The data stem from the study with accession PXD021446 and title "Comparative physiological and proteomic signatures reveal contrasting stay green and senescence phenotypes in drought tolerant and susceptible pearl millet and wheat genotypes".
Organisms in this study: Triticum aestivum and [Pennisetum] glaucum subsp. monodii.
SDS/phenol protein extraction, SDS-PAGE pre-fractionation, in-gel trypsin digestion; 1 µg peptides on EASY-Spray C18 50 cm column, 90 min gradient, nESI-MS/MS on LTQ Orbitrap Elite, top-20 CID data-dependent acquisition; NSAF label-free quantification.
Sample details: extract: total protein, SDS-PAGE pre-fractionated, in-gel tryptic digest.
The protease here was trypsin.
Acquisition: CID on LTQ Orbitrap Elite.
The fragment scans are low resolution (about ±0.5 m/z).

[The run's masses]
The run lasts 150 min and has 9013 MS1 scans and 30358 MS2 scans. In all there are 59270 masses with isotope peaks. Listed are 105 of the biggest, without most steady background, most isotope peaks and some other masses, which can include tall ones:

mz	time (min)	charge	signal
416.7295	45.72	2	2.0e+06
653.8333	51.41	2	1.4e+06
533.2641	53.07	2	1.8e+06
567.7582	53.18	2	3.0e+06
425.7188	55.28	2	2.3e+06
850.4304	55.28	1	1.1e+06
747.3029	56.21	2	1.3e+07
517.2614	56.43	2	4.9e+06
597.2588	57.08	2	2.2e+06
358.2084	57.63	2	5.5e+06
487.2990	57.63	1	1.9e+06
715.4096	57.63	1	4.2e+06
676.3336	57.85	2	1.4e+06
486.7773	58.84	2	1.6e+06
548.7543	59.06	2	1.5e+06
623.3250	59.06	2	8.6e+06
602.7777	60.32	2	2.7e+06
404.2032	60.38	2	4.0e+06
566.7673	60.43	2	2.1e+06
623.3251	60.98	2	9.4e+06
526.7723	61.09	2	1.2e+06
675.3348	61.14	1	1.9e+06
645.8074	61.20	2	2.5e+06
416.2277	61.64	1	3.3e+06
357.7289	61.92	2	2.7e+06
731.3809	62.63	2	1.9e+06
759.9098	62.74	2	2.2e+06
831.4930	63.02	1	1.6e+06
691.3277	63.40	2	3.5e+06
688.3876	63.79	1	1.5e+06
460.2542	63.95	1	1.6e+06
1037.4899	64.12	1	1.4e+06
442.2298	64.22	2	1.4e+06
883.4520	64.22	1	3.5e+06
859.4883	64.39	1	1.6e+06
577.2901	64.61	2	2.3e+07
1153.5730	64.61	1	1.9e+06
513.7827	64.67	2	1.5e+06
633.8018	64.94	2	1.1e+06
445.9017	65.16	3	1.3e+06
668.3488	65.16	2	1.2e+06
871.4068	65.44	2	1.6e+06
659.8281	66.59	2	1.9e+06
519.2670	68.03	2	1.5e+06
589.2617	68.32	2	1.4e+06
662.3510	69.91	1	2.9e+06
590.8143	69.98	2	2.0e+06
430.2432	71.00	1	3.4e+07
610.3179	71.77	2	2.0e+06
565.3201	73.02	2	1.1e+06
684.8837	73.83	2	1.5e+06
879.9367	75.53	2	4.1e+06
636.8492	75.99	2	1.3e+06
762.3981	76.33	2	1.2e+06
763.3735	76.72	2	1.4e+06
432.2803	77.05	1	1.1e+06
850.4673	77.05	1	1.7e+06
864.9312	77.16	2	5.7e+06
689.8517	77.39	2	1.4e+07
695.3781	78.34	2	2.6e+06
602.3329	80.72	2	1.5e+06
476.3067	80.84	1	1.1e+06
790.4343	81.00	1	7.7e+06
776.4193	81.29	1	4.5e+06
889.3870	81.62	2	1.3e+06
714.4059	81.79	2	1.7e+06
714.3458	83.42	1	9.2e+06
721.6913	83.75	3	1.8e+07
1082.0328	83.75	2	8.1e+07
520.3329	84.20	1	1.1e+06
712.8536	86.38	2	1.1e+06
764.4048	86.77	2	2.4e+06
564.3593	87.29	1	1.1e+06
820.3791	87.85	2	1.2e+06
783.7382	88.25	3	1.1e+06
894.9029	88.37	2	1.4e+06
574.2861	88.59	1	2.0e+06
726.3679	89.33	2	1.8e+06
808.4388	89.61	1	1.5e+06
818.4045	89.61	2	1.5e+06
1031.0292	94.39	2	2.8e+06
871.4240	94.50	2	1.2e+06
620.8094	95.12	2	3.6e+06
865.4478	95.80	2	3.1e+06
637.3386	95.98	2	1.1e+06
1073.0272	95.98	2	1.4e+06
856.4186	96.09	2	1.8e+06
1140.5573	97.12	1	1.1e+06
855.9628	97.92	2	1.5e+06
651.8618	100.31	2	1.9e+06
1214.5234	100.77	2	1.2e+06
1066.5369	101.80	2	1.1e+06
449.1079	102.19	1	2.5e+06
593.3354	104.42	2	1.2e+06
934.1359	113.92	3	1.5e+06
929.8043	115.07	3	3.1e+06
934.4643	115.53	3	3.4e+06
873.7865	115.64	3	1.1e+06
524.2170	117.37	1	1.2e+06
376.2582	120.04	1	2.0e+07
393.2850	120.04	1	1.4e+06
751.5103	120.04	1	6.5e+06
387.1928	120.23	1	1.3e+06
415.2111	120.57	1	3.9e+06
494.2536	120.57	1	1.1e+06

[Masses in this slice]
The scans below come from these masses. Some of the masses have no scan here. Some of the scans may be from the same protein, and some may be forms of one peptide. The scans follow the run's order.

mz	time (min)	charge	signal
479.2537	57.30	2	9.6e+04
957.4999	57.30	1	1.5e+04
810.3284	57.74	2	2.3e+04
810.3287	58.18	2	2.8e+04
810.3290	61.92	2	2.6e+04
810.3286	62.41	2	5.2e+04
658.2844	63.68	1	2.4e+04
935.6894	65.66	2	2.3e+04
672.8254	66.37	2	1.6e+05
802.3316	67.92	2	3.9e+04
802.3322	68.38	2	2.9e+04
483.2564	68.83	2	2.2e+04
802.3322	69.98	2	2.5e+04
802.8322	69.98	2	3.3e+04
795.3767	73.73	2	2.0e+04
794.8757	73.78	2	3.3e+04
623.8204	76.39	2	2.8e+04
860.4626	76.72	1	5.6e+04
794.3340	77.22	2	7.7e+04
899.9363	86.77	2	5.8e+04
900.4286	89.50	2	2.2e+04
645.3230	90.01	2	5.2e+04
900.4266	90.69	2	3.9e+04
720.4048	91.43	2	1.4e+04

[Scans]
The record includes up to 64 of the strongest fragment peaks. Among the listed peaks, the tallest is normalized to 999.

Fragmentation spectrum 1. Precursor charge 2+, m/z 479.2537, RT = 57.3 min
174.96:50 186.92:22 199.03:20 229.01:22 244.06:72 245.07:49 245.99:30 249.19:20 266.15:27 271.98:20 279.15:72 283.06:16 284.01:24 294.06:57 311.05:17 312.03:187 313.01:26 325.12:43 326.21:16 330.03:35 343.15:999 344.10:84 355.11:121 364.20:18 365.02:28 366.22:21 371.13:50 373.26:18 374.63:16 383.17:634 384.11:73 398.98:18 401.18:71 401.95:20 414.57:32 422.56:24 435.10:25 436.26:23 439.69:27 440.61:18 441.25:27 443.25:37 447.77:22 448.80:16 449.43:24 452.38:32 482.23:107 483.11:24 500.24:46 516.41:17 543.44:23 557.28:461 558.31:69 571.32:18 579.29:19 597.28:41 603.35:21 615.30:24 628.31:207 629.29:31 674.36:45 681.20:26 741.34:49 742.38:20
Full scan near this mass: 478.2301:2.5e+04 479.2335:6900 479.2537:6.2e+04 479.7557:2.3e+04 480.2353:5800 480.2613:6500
Matches:
  ESLAVDPAR, probability 0.99
Protein: ATP-dependent 6-phosphofructokinase (PFK, A0A9R1E263, Triticum aestivum)
Assignments:
199.03,b2-H2O
312.03,b3-H2O
325.12,y3-H2O
330.03,b3
343.15,y3
383.17,b4-H2O
384.11,b4-H2O+i
401.18,b4
482.23,b5-H2O
483.11,b5-H2O+i
500.24,b5
557.28,y5
558.31,y5+i
597.28,b6-H2O
615.30,b6
628.31,y6
629.29,y6+i
741.34,y7
742.38,y7+i

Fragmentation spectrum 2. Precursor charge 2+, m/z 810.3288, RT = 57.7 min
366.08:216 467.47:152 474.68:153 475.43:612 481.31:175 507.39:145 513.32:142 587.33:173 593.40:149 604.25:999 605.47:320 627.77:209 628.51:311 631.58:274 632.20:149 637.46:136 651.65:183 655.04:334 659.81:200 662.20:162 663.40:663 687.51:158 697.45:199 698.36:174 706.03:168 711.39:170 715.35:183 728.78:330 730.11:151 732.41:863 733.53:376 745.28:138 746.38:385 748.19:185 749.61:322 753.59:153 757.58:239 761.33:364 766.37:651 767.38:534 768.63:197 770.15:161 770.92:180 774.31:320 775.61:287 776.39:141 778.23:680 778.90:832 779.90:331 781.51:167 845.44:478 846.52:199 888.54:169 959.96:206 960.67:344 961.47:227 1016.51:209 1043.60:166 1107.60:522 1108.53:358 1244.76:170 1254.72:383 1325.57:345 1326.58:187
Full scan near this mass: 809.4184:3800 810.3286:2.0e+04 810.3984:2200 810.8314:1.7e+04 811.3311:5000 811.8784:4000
Matches:
  YMAM[Oxidation]M[Oxidation]DLQEGNER, probability 0.99
Protein: Malic enzyme (LOC123079139, A0A3B6GW23, Triticum aestivum)
Assignments:
366.08,b3
475.43,y4
513.32,b4
587.33,y5-NH3
604.25,y5
632.20,a5
663.40,y11^2
715.35,y6-NH3
728.78,y12^2
732.41,y6
733.53,y6+i
845.44,y7
846.52,y7+i
888.54,b7
960.67,y8
961.47,y8+i
1016.51,b8
1107.60,y9
1108.53,y9+i
1254.72,y10
1325.57,y11
1326.58,y11+i

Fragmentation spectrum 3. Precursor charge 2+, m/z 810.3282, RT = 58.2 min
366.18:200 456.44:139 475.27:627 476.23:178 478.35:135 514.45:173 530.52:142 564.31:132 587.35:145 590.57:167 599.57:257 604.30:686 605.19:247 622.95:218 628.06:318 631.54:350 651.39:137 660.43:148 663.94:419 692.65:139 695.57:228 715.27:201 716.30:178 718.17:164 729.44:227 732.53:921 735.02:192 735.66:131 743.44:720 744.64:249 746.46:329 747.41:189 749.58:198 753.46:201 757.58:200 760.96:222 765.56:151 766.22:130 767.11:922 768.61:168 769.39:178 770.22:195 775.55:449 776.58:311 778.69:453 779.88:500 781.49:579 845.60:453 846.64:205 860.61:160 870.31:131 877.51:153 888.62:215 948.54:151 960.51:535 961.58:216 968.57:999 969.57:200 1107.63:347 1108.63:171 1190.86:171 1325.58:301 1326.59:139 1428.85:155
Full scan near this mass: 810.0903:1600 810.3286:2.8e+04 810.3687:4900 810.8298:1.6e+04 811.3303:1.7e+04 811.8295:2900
The same precursor as scan 2. The peaks in common include scan 2's b7, y4, y5, y6, y7, y8, y9 and y11.
Matches:
  YMAM[Oxidation]M[Oxidation]DLQEGNER, probability 0.95
Protein: Malic enzyme (LOC123079139, A0A3B6GW23, Triticum aestivum)
Assignments:
366.18,b3
475.27,y4
476.23,y4+i
587.35,y5-NH3
604.30,y5
605.19,y5+i
628.06,y10^2
660.43,b5
732.53,y6
775.55,b6
845.60,y7
846.64,y7+i
870.31,b7-H2O
888.62,b7
960.51,y8
961.58,y8+i
1107.63,y9
1108.63,y9+i
1325.58,y11
1326.59,y11+i

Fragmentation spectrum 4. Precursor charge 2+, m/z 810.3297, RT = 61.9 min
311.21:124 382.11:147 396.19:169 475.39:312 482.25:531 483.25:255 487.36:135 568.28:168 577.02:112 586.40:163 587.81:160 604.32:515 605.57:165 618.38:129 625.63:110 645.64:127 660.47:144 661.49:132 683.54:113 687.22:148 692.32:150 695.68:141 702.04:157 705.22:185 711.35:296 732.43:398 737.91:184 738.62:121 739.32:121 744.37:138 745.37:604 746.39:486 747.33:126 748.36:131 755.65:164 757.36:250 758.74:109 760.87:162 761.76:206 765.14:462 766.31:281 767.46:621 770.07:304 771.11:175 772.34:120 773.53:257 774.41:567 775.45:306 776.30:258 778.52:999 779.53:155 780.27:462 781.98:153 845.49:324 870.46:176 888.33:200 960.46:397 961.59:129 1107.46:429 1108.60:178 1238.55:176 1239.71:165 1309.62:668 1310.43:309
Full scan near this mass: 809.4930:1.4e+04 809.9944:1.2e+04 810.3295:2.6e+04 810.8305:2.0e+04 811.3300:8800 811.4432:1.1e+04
Same precursor as scan 2, but 4 min later. A modification may sit on another residue here, which would move the fragments between the two sites. Shared peaks include that scan's b7, y4, y5, y6, y7, y8 and y9.
Matches:
  YM[Oxidation]AMM[Oxidation]DLQEGNER, probability 0.98
Protein: Malic enzyme (LOC123079139, A0A3B6GW23, Triticum aestivum)
Assignments:
311.21,b2
382.11,b3
475.39,y4
604.32,y5
732.43,y6
757.36,b6-H2O
845.49,y7
870.46,b7-H2O
888.33,b7
960.46,y8
961.59,y8+i
1107.46,y9
1108.60,y9+i
1238.55,y10
1239.71,y10+i
1309.62,y11
1310.43,y11+i

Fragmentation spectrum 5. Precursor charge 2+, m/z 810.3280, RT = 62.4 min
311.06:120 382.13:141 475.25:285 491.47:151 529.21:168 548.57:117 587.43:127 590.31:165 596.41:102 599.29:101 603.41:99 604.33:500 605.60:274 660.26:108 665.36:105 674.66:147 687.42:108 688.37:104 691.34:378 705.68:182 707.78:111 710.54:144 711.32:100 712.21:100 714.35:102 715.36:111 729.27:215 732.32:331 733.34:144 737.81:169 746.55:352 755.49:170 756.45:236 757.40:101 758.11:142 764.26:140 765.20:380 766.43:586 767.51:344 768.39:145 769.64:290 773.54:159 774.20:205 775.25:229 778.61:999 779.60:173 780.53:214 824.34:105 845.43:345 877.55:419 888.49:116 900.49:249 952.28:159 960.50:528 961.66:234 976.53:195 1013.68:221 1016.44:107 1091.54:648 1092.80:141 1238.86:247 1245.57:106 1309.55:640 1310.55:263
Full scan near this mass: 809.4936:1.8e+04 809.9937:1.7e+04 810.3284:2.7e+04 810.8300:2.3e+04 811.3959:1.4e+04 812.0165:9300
The same precursor as scan 3, but 4 min later. A modification may sit on another residue here, which would move the fragments between the two sites. Shared peaks include scan 3's b5, b6, b7, y4, y5, y6, y7 and y8.
Matches:
  YM[Oxidation]AM[Oxidation]MDLQEGNER, probability 0.98
Protein: Malic enzyme (LOC123079139, A0A3B6GW23, Triticum aestivum)
Assignments:
311.06,b2
382.13,b3
475.25,y4
529.21,b4
604.33,y5
660.26,b5
714.35,y6-H2O
715.36,y6-NH3
732.32,y6
733.34,y6+i
775.25,b6
845.43,y7
888.49,b7
960.50,y8
961.66,y8+i
1016.44,b8
1091.54,y9
1309.55,y11
1310.55,y11+i

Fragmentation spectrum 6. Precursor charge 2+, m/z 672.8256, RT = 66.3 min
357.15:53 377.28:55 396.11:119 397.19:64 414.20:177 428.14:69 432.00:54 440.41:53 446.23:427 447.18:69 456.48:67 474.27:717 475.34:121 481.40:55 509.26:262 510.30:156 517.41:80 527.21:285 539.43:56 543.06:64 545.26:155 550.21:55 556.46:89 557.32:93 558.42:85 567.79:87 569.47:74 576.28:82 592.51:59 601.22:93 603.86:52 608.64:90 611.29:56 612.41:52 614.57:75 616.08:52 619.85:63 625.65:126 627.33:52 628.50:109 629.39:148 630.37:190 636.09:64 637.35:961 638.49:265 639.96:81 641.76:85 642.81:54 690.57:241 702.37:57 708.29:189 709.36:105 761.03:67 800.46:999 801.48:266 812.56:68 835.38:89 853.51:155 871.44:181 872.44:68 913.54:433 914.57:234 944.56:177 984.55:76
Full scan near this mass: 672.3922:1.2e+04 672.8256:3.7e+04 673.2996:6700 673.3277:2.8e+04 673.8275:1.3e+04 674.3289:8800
Matches:
  STDGALYYPTTR, probability 0.99
Protein: low-specificity L-threonine aldolase (CFC21_069052, A0A9R1KQB4, Triticum aestivum)
Assignments:
377.28,y3
414.20,b5-H2O
474.27,y4
475.34,y4+i
527.21,b6-H2O
545.26,b6
629.39,y11^2
637.35,y5
638.49,y5+i
708.29,b7
709.36,b7+i
800.46,y6
801.48,y6+i
871.44,b8
872.44,b8+i
913.54,y7
914.57,y7+i
984.55,y8

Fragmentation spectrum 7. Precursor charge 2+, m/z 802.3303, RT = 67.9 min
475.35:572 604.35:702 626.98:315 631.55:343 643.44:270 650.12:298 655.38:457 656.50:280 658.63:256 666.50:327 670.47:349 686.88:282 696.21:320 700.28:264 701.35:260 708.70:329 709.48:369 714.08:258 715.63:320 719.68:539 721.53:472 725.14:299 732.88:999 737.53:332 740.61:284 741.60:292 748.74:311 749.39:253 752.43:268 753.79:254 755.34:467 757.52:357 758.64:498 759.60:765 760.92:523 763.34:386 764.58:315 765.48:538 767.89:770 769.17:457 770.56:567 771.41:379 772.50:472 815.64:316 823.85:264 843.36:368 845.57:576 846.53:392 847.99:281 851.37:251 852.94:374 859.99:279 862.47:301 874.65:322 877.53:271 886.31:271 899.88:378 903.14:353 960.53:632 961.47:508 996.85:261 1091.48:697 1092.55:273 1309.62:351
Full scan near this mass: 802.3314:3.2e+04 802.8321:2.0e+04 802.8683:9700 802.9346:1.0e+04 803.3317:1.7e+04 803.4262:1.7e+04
Against scan 5, this peptide measures about 16.00 Da lighter. Shared peaks include scan 5's y4, y5, y7, y8, y9 and y11.
Matches:
  YMAM[Oxidation]MDLQEGNER, probability 0.95
Protein: Malic enzyme (LOC123079139, A0A3B6GW23, Triticum aestivum)
Assignments:
475.35,y4
604.35,y5
655.38,y11^2
845.57,y7
846.53,y7+i
960.53,y8
1091.48,y9
1092.55,y9+i
1309.62,y11

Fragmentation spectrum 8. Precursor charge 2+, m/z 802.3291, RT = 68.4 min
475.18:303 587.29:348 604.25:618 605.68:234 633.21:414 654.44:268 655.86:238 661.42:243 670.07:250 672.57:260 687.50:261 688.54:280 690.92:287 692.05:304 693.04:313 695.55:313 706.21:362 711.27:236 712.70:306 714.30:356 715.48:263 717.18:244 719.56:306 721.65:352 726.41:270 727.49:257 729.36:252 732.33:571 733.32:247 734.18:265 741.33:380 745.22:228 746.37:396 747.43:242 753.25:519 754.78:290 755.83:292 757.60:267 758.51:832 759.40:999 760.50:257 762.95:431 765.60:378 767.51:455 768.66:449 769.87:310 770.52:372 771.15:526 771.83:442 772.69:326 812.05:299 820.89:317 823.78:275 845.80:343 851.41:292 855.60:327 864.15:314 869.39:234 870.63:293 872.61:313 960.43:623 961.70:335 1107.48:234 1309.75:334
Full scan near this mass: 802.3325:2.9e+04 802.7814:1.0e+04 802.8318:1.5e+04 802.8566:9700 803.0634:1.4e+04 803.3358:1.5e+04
The same precursor as scan 7. A modification may sit on another residue here, which would move the fragments between the two sites. Shared peaks include scan 7's y4, y5, y8 and y11.
Matches:
  YMAMM[Oxidation]DLQEGNER, probability 0.95
Protein: Malic enzyme (LOC123079139, A0A3B6GW23, Triticum aestivum)
Assignments:
475.18,y4
604.25,y5
732.33,y6
733.32,y6+i
759.40,b6
760.50,b6+i
960.43,y8
1107.48,y9
1309.75,y11

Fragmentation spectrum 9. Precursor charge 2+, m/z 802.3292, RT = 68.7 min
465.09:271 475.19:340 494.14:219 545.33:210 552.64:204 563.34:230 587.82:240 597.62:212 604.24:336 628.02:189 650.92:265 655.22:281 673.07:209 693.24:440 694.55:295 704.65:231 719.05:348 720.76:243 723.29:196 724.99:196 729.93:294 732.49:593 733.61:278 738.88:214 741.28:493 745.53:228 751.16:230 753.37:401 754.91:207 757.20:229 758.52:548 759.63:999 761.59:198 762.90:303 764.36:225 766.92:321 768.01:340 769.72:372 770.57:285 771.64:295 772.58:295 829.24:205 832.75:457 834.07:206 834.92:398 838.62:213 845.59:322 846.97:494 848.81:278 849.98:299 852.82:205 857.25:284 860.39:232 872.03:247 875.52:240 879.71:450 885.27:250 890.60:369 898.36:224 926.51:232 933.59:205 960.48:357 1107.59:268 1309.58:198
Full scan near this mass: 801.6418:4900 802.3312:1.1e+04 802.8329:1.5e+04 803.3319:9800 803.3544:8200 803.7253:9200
The same precursor as scan 8 and at about the same time. Shared peaks include scan 8's y4, y5, y6, y8, y9 and y11.
Matches:
  YMAMM[Oxidation]DLQEGNER, probability 0.90
  YMAM[Oxidation]MDLQEGNER, probability 0.10
The site of the modification is ambiguous.
Protein: Malic enzyme (LOC123079139, A0A3B6GW23, Triticum aestivum)
Assignments (best match):
475.19,y4
604.24,y5
732.49,y6
733.61,y6+i
845.59,y7
960.48,y8
1107.59,y9
1309.58,y11

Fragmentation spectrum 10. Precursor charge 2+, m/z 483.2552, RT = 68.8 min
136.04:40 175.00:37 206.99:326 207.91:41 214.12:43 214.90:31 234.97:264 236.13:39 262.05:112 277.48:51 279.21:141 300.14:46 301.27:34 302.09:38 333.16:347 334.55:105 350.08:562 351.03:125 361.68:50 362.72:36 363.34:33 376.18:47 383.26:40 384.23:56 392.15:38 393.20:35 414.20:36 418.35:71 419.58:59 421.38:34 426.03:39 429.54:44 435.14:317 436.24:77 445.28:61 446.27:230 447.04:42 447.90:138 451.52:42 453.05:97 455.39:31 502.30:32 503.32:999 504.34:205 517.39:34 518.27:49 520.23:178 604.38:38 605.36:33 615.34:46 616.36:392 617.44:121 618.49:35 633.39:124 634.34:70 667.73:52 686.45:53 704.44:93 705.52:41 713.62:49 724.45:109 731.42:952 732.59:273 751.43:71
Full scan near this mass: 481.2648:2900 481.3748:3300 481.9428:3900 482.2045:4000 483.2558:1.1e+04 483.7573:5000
Matches:
  AYDLGLASR, probability 0.99
Protein: a variant or close relative of Malic enzyme (LOC123079139, A0A3B6GW23, Triticum aestivum)
Assignments:
136.04,imm(Y)
206.99,a2
234.97,b2
262.05,y2
333.16,y3
350.08,b3
351.03,b3+i
445.28,b4-H2O
446.27,y4
447.90,y8^2
502.30,b5-H2O
503.32,y5
504.34,y5+i
520.23,b5
615.34,b6-H2O
616.36,y6
617.44,y6+i
633.39,b6
704.44,b7
705.52,b7+i
731.42,y7
732.59,y7+i

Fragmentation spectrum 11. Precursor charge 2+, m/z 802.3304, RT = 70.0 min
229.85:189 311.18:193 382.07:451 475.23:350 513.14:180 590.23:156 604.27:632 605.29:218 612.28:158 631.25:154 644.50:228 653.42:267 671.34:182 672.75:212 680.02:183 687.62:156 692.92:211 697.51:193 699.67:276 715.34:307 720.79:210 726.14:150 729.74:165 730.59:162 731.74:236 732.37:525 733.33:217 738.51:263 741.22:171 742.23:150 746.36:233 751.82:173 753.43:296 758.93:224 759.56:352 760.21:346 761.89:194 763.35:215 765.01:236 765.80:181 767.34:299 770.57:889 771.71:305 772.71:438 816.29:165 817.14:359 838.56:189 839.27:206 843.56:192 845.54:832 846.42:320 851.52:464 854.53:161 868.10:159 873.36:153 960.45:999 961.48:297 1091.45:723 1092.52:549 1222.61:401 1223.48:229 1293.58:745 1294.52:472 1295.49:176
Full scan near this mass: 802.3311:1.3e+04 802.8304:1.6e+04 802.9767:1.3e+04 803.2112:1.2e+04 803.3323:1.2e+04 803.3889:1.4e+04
Same precursor as scan 7, but 2 min later. A modification may sit on another residue here, which would move the fragments between the two sites. Shared peaks include scan 7's y4, y5, y7, y8 and y9.
Matches:
  YM[Oxidation]AMMDLQEGNER, probability 0.99
Protein: Malic enzyme (LOC123079139, A0A3B6GW23, Triticum aestivum)
Assignments:
311.18,b2
382.07,b3
475.23,y4
513.14,b4
604.27,y5
605.29,y5+i
720.79,y12^2
732.37,y6
733.33,y6+i
741.22,b6-H2O
845.54,y7
846.42,y7+i
960.45,y8
961.48,y8+i
1091.45,y9
1092.52,y9+i
1222.61,y10
1223.48,y10+i
1293.58,y11
1294.52,y11+i

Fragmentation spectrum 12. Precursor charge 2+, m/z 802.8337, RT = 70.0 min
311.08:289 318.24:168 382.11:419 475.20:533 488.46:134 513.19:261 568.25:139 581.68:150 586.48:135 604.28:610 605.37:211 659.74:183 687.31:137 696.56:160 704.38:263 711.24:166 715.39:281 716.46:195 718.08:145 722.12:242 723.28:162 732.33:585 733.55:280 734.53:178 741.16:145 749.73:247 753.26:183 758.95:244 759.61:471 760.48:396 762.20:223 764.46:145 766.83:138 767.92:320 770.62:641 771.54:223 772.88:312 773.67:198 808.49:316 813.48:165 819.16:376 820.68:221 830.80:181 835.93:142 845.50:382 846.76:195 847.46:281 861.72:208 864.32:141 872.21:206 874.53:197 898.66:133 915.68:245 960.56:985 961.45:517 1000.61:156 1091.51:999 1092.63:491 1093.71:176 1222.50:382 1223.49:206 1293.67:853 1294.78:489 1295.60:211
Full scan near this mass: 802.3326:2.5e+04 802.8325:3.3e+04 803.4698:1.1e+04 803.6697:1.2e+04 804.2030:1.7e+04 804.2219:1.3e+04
Matches:
  YM[Oxidation]AMMDLQEGNER isolated at M+1, probability 0.99
Protein: Malic enzyme (LOC123079139, A0A3B6GW23, Triticum aestivum)
Assignments:
311.08,b2
382.11,b3
475.20,y4
513.19,b4
604.28,y5
605.37,y5+i
732.33,y6
741.16,b6-H2O
845.50,y7
872.21,b7
960.56,y8
961.45,y8+i
1091.51,y9
1092.63,y9+i
1222.50,y10
1223.49,y10+i
1293.67,y11
1294.78,y11+i

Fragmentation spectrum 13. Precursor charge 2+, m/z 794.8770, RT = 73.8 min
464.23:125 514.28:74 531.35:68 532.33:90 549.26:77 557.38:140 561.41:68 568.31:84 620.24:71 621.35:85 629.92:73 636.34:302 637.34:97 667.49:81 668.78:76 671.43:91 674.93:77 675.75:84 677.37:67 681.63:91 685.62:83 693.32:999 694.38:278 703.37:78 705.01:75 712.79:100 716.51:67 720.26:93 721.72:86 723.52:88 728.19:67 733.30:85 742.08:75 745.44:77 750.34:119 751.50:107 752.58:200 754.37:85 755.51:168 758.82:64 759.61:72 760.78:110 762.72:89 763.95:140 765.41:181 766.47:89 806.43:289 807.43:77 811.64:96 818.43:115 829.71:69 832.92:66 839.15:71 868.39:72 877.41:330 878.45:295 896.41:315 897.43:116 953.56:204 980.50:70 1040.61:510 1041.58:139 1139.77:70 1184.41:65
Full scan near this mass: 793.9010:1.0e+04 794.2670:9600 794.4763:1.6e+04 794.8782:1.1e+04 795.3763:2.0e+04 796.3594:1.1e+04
Matches:
  GYTQVYAIGGDGTMR, probability 0.99
Protein: ATP-dependent 6-phosphofructokinase (PFK, A0A9R1E263, Triticum aestivum)
Assignments:
464.23,y4
531.35,b5-H2O
532.33,b5-NH3
549.26,b5
636.34,y6
637.34,y6+i
693.32,y7
765.41,b7-H2O
766.47,b7-H2O+i
806.43,y8
807.43,y8+i
877.41,y9
896.41,b8
897.43,b8+i
953.56,b9
1040.61,y10
1041.58,y10+i

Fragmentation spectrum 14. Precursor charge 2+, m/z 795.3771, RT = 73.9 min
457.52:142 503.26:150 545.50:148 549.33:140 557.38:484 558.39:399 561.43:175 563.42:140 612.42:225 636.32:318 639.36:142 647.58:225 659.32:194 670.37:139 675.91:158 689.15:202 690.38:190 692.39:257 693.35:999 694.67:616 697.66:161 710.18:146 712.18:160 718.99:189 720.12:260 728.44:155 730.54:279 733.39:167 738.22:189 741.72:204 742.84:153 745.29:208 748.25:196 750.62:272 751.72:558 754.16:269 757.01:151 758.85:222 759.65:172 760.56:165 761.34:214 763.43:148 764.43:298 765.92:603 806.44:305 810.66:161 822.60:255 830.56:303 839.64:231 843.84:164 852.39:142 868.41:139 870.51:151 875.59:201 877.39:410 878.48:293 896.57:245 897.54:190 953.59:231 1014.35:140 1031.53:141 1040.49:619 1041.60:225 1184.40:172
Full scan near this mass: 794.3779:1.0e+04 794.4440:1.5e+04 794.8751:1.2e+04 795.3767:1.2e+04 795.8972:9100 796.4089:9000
Matches:
  GYTQVYAIGGDGTMR isolated at M+1, probability 0.75
Protein: ATP-dependent 6-phosphofructokinase (PFK, A0A9R1E263, Triticum aestivum), if the peptide is right
Assignments:
549.33,b5
636.32,y6
693.35,y7
806.44,y8
877.39,y9
896.57,b8
953.59,b9
1040.49,y10
1041.60,y10+i

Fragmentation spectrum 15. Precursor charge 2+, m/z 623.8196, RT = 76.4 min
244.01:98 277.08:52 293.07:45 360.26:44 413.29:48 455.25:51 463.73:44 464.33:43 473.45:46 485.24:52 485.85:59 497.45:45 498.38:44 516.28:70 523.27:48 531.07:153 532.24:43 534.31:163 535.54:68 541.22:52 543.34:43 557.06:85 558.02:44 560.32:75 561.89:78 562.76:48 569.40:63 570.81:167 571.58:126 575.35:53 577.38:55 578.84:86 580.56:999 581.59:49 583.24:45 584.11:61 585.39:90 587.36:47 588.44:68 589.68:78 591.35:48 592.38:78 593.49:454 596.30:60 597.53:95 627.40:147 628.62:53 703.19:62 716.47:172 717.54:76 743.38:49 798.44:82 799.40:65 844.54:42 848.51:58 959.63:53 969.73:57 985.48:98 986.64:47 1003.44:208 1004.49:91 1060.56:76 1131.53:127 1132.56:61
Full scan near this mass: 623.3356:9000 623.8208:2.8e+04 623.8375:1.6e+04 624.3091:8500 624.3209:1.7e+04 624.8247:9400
Matches:
  SVTDQPDFLKP, probability 0.99
Protein: ATP-dependent 6-phosphofructokinase (PFK, A0A9R1E263, Triticum aestivum)
Assignments:
244.01,y2
531.07,b5 or y9^2
580.56,y10^2
716.47,y6
717.54,y6+i
743.38,b7
844.54,y7
985.48,b9-H2O
986.64,b9-H2O+i
1003.44,b9
1004.49,b9+i
1060.56,y9
1131.53,b10
1132.56,b10+i

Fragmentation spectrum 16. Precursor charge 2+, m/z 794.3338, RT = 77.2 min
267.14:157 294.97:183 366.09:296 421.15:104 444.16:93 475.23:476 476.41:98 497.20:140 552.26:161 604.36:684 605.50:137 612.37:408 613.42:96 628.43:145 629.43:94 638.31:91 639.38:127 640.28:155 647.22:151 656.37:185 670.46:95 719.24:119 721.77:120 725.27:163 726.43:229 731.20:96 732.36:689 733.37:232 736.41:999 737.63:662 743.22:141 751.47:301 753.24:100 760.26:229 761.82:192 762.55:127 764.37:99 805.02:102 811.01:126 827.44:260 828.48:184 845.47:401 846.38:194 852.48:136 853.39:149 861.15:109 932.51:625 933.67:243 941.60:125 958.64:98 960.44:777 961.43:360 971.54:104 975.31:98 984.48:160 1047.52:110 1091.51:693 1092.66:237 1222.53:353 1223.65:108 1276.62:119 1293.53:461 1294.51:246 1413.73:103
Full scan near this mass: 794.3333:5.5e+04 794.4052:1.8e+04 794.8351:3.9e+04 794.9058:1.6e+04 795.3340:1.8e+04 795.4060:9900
Relative to scan 8, this peptide measures about 15.99 Da lighter. Recurring here: scan 8's y4, y5, y6 and y8. Moved by the same mass: scan 8's b6 to 743.22, y9 to 1091.51, y11 to 1293.53.
Matches:
  YMAMMDLQEGNER, probability 0.99
Protein: Malic enzyme (LOC123079139, A0A3B6GW23, Triticum aestivum)
Assignments:
267.14,a2
294.97,b2
366.09,b3
475.23,y4
476.41,y4+i
497.20,b4
604.36,y5
605.50,y5+i
647.22,y11^2
725.27,b6-H2O
732.36,y6
733.37,y6+i
743.22,b6
827.44,y7-H2O
845.47,y7
846.38,y7+i
960.44,y8
961.43,y8+i
984.48,b8
1091.51,y9
1092.66,y9+i
1222.53,y10
1223.65,y10+i
1293.53,y11
1294.51,y11+i

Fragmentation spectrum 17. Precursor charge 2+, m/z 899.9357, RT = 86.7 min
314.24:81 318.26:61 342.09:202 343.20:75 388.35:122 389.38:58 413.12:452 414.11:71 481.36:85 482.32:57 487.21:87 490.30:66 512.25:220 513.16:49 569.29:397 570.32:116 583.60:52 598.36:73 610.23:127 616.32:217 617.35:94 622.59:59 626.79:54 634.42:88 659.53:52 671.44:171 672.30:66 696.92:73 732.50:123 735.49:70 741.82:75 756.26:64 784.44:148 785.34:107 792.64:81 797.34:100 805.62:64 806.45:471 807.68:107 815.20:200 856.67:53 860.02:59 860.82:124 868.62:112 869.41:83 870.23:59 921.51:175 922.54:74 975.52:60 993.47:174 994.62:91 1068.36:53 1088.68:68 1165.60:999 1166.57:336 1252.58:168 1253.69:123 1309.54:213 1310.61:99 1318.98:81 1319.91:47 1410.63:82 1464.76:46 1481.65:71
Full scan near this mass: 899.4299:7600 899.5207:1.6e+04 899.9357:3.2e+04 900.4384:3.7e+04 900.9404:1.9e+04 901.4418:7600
Matches:
  AVFATGSPFDPVEYNGK, probability 0.99
Protein: Malic enzyme (LOC123079139, A0A3B6GW23, Triticum aestivum)
Assignments:
481.36,y4
490.30,b5
610.23,y5
616.32,b7-H2O
617.35,b7-H2O+i
626.79,y11^2
634.42,b7
696.92,y13-H2O^2
732.50,y14-H2O^2
806.45,y7
815.20,y15^2
921.51,y8
922.54,y8+i
975.52,b10-H2O
993.47,b10
994.62,b10+i
1068.36,y9
1165.60,y10
1166.57,y10+i
1252.58,y11
1253.69,y11+i
1309.54,y12
1310.61,y12+i
1410.63,y13

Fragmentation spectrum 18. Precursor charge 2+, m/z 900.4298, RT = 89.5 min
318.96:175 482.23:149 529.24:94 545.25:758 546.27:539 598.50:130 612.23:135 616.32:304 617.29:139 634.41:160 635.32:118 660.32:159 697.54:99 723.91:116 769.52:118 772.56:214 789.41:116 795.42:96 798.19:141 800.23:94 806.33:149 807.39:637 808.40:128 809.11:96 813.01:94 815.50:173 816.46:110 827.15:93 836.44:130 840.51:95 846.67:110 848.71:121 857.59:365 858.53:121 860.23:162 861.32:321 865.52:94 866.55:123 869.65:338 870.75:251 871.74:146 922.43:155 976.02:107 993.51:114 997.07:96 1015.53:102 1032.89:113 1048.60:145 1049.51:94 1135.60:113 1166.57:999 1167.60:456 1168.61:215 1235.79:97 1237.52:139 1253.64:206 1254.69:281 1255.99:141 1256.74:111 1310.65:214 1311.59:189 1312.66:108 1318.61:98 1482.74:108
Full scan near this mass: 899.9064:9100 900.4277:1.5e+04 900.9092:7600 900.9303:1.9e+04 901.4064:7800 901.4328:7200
Against scan 17, this peptide measures about 0.99 Da heavier. Shared peaks include scan 17's b7, b10 and y15^2.
Matches:
  AVFATGSPFDPVEYN[Deamidated]GK, probability 0.90
Protein: Malic enzyme (LOC123079139, A0A3B6GW23, Triticum aestivum)
Assignments:
482.23,y4
529.24,b6-H2O
616.32,b7-H2O
617.29,b7-H2O+i
634.41,b7
789.41,y7-H2O
807.39,y7
808.40,y7+i
815.50,y15^2
922.43,y8
993.51,b10
1166.57,y10
1167.60,y10+i
1253.64,y11
1310.65,y12
1311.59,y12+i
1318.61,b13
1482.74,y14

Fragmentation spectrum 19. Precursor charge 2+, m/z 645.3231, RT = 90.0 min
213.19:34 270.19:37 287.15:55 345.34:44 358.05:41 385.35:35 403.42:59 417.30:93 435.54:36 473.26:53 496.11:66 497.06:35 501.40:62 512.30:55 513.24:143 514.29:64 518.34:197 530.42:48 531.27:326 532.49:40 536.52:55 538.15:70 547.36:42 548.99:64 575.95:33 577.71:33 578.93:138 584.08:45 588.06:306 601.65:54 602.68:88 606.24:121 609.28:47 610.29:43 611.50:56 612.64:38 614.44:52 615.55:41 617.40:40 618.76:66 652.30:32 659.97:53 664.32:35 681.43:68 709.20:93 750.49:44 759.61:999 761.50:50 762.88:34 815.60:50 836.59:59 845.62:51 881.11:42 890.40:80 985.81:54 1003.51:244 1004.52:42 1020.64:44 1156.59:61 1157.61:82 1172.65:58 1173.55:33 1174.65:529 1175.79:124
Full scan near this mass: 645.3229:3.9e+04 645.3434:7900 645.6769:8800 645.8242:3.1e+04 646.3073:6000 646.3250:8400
Relative to scan 15, the neutral mass is about 43.01 Da heavier. The peaks in common include scan 15's b9. Moved by the same mass: that scan's b10 to 1174.65, y2 to 287.15, y6 to 759.61.
Matches:
  SVTDQPDFLK[Carbamyl]P, probability 0.90
Protein: ATP-dependent 6-phosphofructokinase (PFK, A0A9R1E263, Triticum aestivum)
Assignments:
287.15,y2
385.35,b4-H2O
513.24,b5-H2O
530.42,y4-NH3
531.27,b5
547.36,y4
578.93,b10-H2O^2
588.06,b10^2
759.61,y6
890.40,b8
1003.51,b9
1004.52,b9+i
1156.59,b10-H2O
1157.61,b10-NH3
1174.65,b10
1175.79,b10+i

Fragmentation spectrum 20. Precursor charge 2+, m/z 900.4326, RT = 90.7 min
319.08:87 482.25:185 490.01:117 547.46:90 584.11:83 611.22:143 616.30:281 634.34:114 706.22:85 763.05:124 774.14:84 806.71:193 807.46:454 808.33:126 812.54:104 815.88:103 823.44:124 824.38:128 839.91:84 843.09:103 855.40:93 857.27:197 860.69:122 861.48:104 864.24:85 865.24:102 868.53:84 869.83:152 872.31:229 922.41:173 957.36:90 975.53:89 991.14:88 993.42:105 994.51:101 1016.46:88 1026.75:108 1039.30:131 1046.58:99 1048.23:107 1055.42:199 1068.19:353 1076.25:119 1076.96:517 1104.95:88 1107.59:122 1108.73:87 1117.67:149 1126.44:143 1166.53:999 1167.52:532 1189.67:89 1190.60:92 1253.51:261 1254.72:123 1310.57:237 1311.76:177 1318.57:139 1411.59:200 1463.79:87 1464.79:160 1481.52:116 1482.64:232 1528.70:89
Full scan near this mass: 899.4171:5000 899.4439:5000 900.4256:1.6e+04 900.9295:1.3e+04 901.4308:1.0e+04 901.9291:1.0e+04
Same precursor as scan 18. Shared peaks include that scan's b13, y4, y7, y8, y10, y11, y12 and y14.
Matches:
  AVFATGSPFDPVEYN[Deamidated]GK, probability 0.95
Protein: Malic enzyme (LOC123079139, A0A3B6GW23, Triticum aestivum)
Assignments:
319.08,y3
482.25,y4
611.22,y5
616.30,b7-H2O
634.34,b7
807.46,y7
808.33,y7+i
922.41,y8
993.42,b10
1166.53,y10
1167.52,y10+i
1189.67,b12
1253.51,y11
1310.57,y12
1311.76,y12+i
1318.57,b13
1411.59,y13
1481.52,b14
1482.64,y14

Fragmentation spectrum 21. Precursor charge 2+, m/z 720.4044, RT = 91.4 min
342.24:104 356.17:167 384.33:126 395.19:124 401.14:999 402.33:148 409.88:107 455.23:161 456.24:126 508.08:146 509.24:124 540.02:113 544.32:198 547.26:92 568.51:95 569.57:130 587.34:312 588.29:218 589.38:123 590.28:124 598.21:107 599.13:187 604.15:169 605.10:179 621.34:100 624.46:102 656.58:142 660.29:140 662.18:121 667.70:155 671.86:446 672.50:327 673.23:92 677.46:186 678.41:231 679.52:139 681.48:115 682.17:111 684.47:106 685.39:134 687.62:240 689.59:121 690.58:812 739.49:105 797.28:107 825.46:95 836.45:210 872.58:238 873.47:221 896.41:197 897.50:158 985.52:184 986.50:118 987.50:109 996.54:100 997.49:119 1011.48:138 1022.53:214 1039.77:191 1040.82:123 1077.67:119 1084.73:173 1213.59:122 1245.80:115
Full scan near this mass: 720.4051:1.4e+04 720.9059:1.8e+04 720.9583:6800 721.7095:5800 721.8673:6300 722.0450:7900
Matches:
  ILEVLK[Carbamyl]NWPER, probability 0.90
Protein: Malic enzyme (LOC123079139, A0A3B6GW23, Triticum aestivum)
Assignments:
356.17,b3
401.14,y3
402.33,y3+i
455.23,b4
568.51,b5
587.34,y4
739.49,b6
836.45,b7-NH3
872.58,y6
985.52,y7
986.50,y7+i
1022.53,b8-NH3
1039.77,b8
1040.82,b8+i
1084.73,y8
1213.59,y9

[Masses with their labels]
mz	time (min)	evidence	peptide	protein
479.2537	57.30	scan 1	ESLAVDPAR	PFK
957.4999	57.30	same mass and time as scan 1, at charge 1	ESLAVDPAR	PFK
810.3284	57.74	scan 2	YMAM[Oxidation]M[Oxidation]DLQEGNER	Malic enzyme (A0A3B6GW23)
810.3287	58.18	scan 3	YMAM[Oxidation]M[Oxidation]DLQEGNER	Malic enzyme (A0A3B6GW23)
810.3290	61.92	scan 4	YM[Oxidation]AMM[Oxidation]DLQEGNER	Malic enzyme (A0A3B6GW23)
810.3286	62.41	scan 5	YM[Oxidation]AM[Oxidation]MDLQEGNER	Malic enzyme (A0A3B6GW23)
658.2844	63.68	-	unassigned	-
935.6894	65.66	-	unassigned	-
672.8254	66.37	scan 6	STDGALYYPTTR	low-specificity L-threonine aldolase (A0A9R1KQB4)
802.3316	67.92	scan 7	YMAM[Oxidation]MDLQEGNER	Malic enzyme (A0A3B6GW23)
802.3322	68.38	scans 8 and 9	YMAMM[Oxidation]DLQEGNER	Malic enzyme (A0A3B6GW23)
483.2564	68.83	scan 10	AYDLGLASR	a variant or close relative of Malic enzyme (A0A3B6GW23)
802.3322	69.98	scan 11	YM[Oxidation]AMMDLQEGNER	Malic enzyme (A0A3B6GW23)
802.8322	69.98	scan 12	YM[Oxidation]AMMDLQEGNER isolated at M+1	Malic enzyme (A0A3B6GW23)
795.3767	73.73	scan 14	GYTQVYAIGGDGTMR isolated at M+1 (uncertain)	PFK, if the peptide is right
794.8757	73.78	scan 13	GYTQVYAIGGDGTMR	PFK
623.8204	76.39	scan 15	SVTDQPDFLKP	PFK
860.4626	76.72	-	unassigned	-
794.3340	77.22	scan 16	YMAMMDLQEGNER	Malic enzyme (A0A3B6GW23)
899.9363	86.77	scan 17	AVFATGSPFDPVEYNGK	Malic enzyme (A0A3B6GW23)
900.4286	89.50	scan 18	AVFATGSPFDPVEYN[Deamidated]GK	Malic enzyme (A0A3B6GW23)
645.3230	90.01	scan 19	SVTDQPDFLK[Carbamyl]P	PFK
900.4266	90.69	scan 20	AVFATGSPFDPVEYN[Deamidated]GK	Malic enzyme (A0A3B6GW23)
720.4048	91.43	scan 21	ILEVLK[Carbamyl]NWPER	Malic enzyme (A0A3B6GW23)

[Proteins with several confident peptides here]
- Scans 1, 13, 15 and 19: 3 peptides of ATP-dependent 6-phosphofructokinase (PFK, A0A9R1E263, Triticum aestivum). These scans cover residues 94-102, 193-207 and 459-469 of its 469 residues. Scan 14 may belong here too.
- Scans 2, 3, 4, 5, 7, 8, 9, 10, 11, 12, 16, 17, 18, 20 and 21: 4 peptides of Malic enzyme (LOC123079139, A0A3B6GW23, Triticum aestivum) or of its close relatives.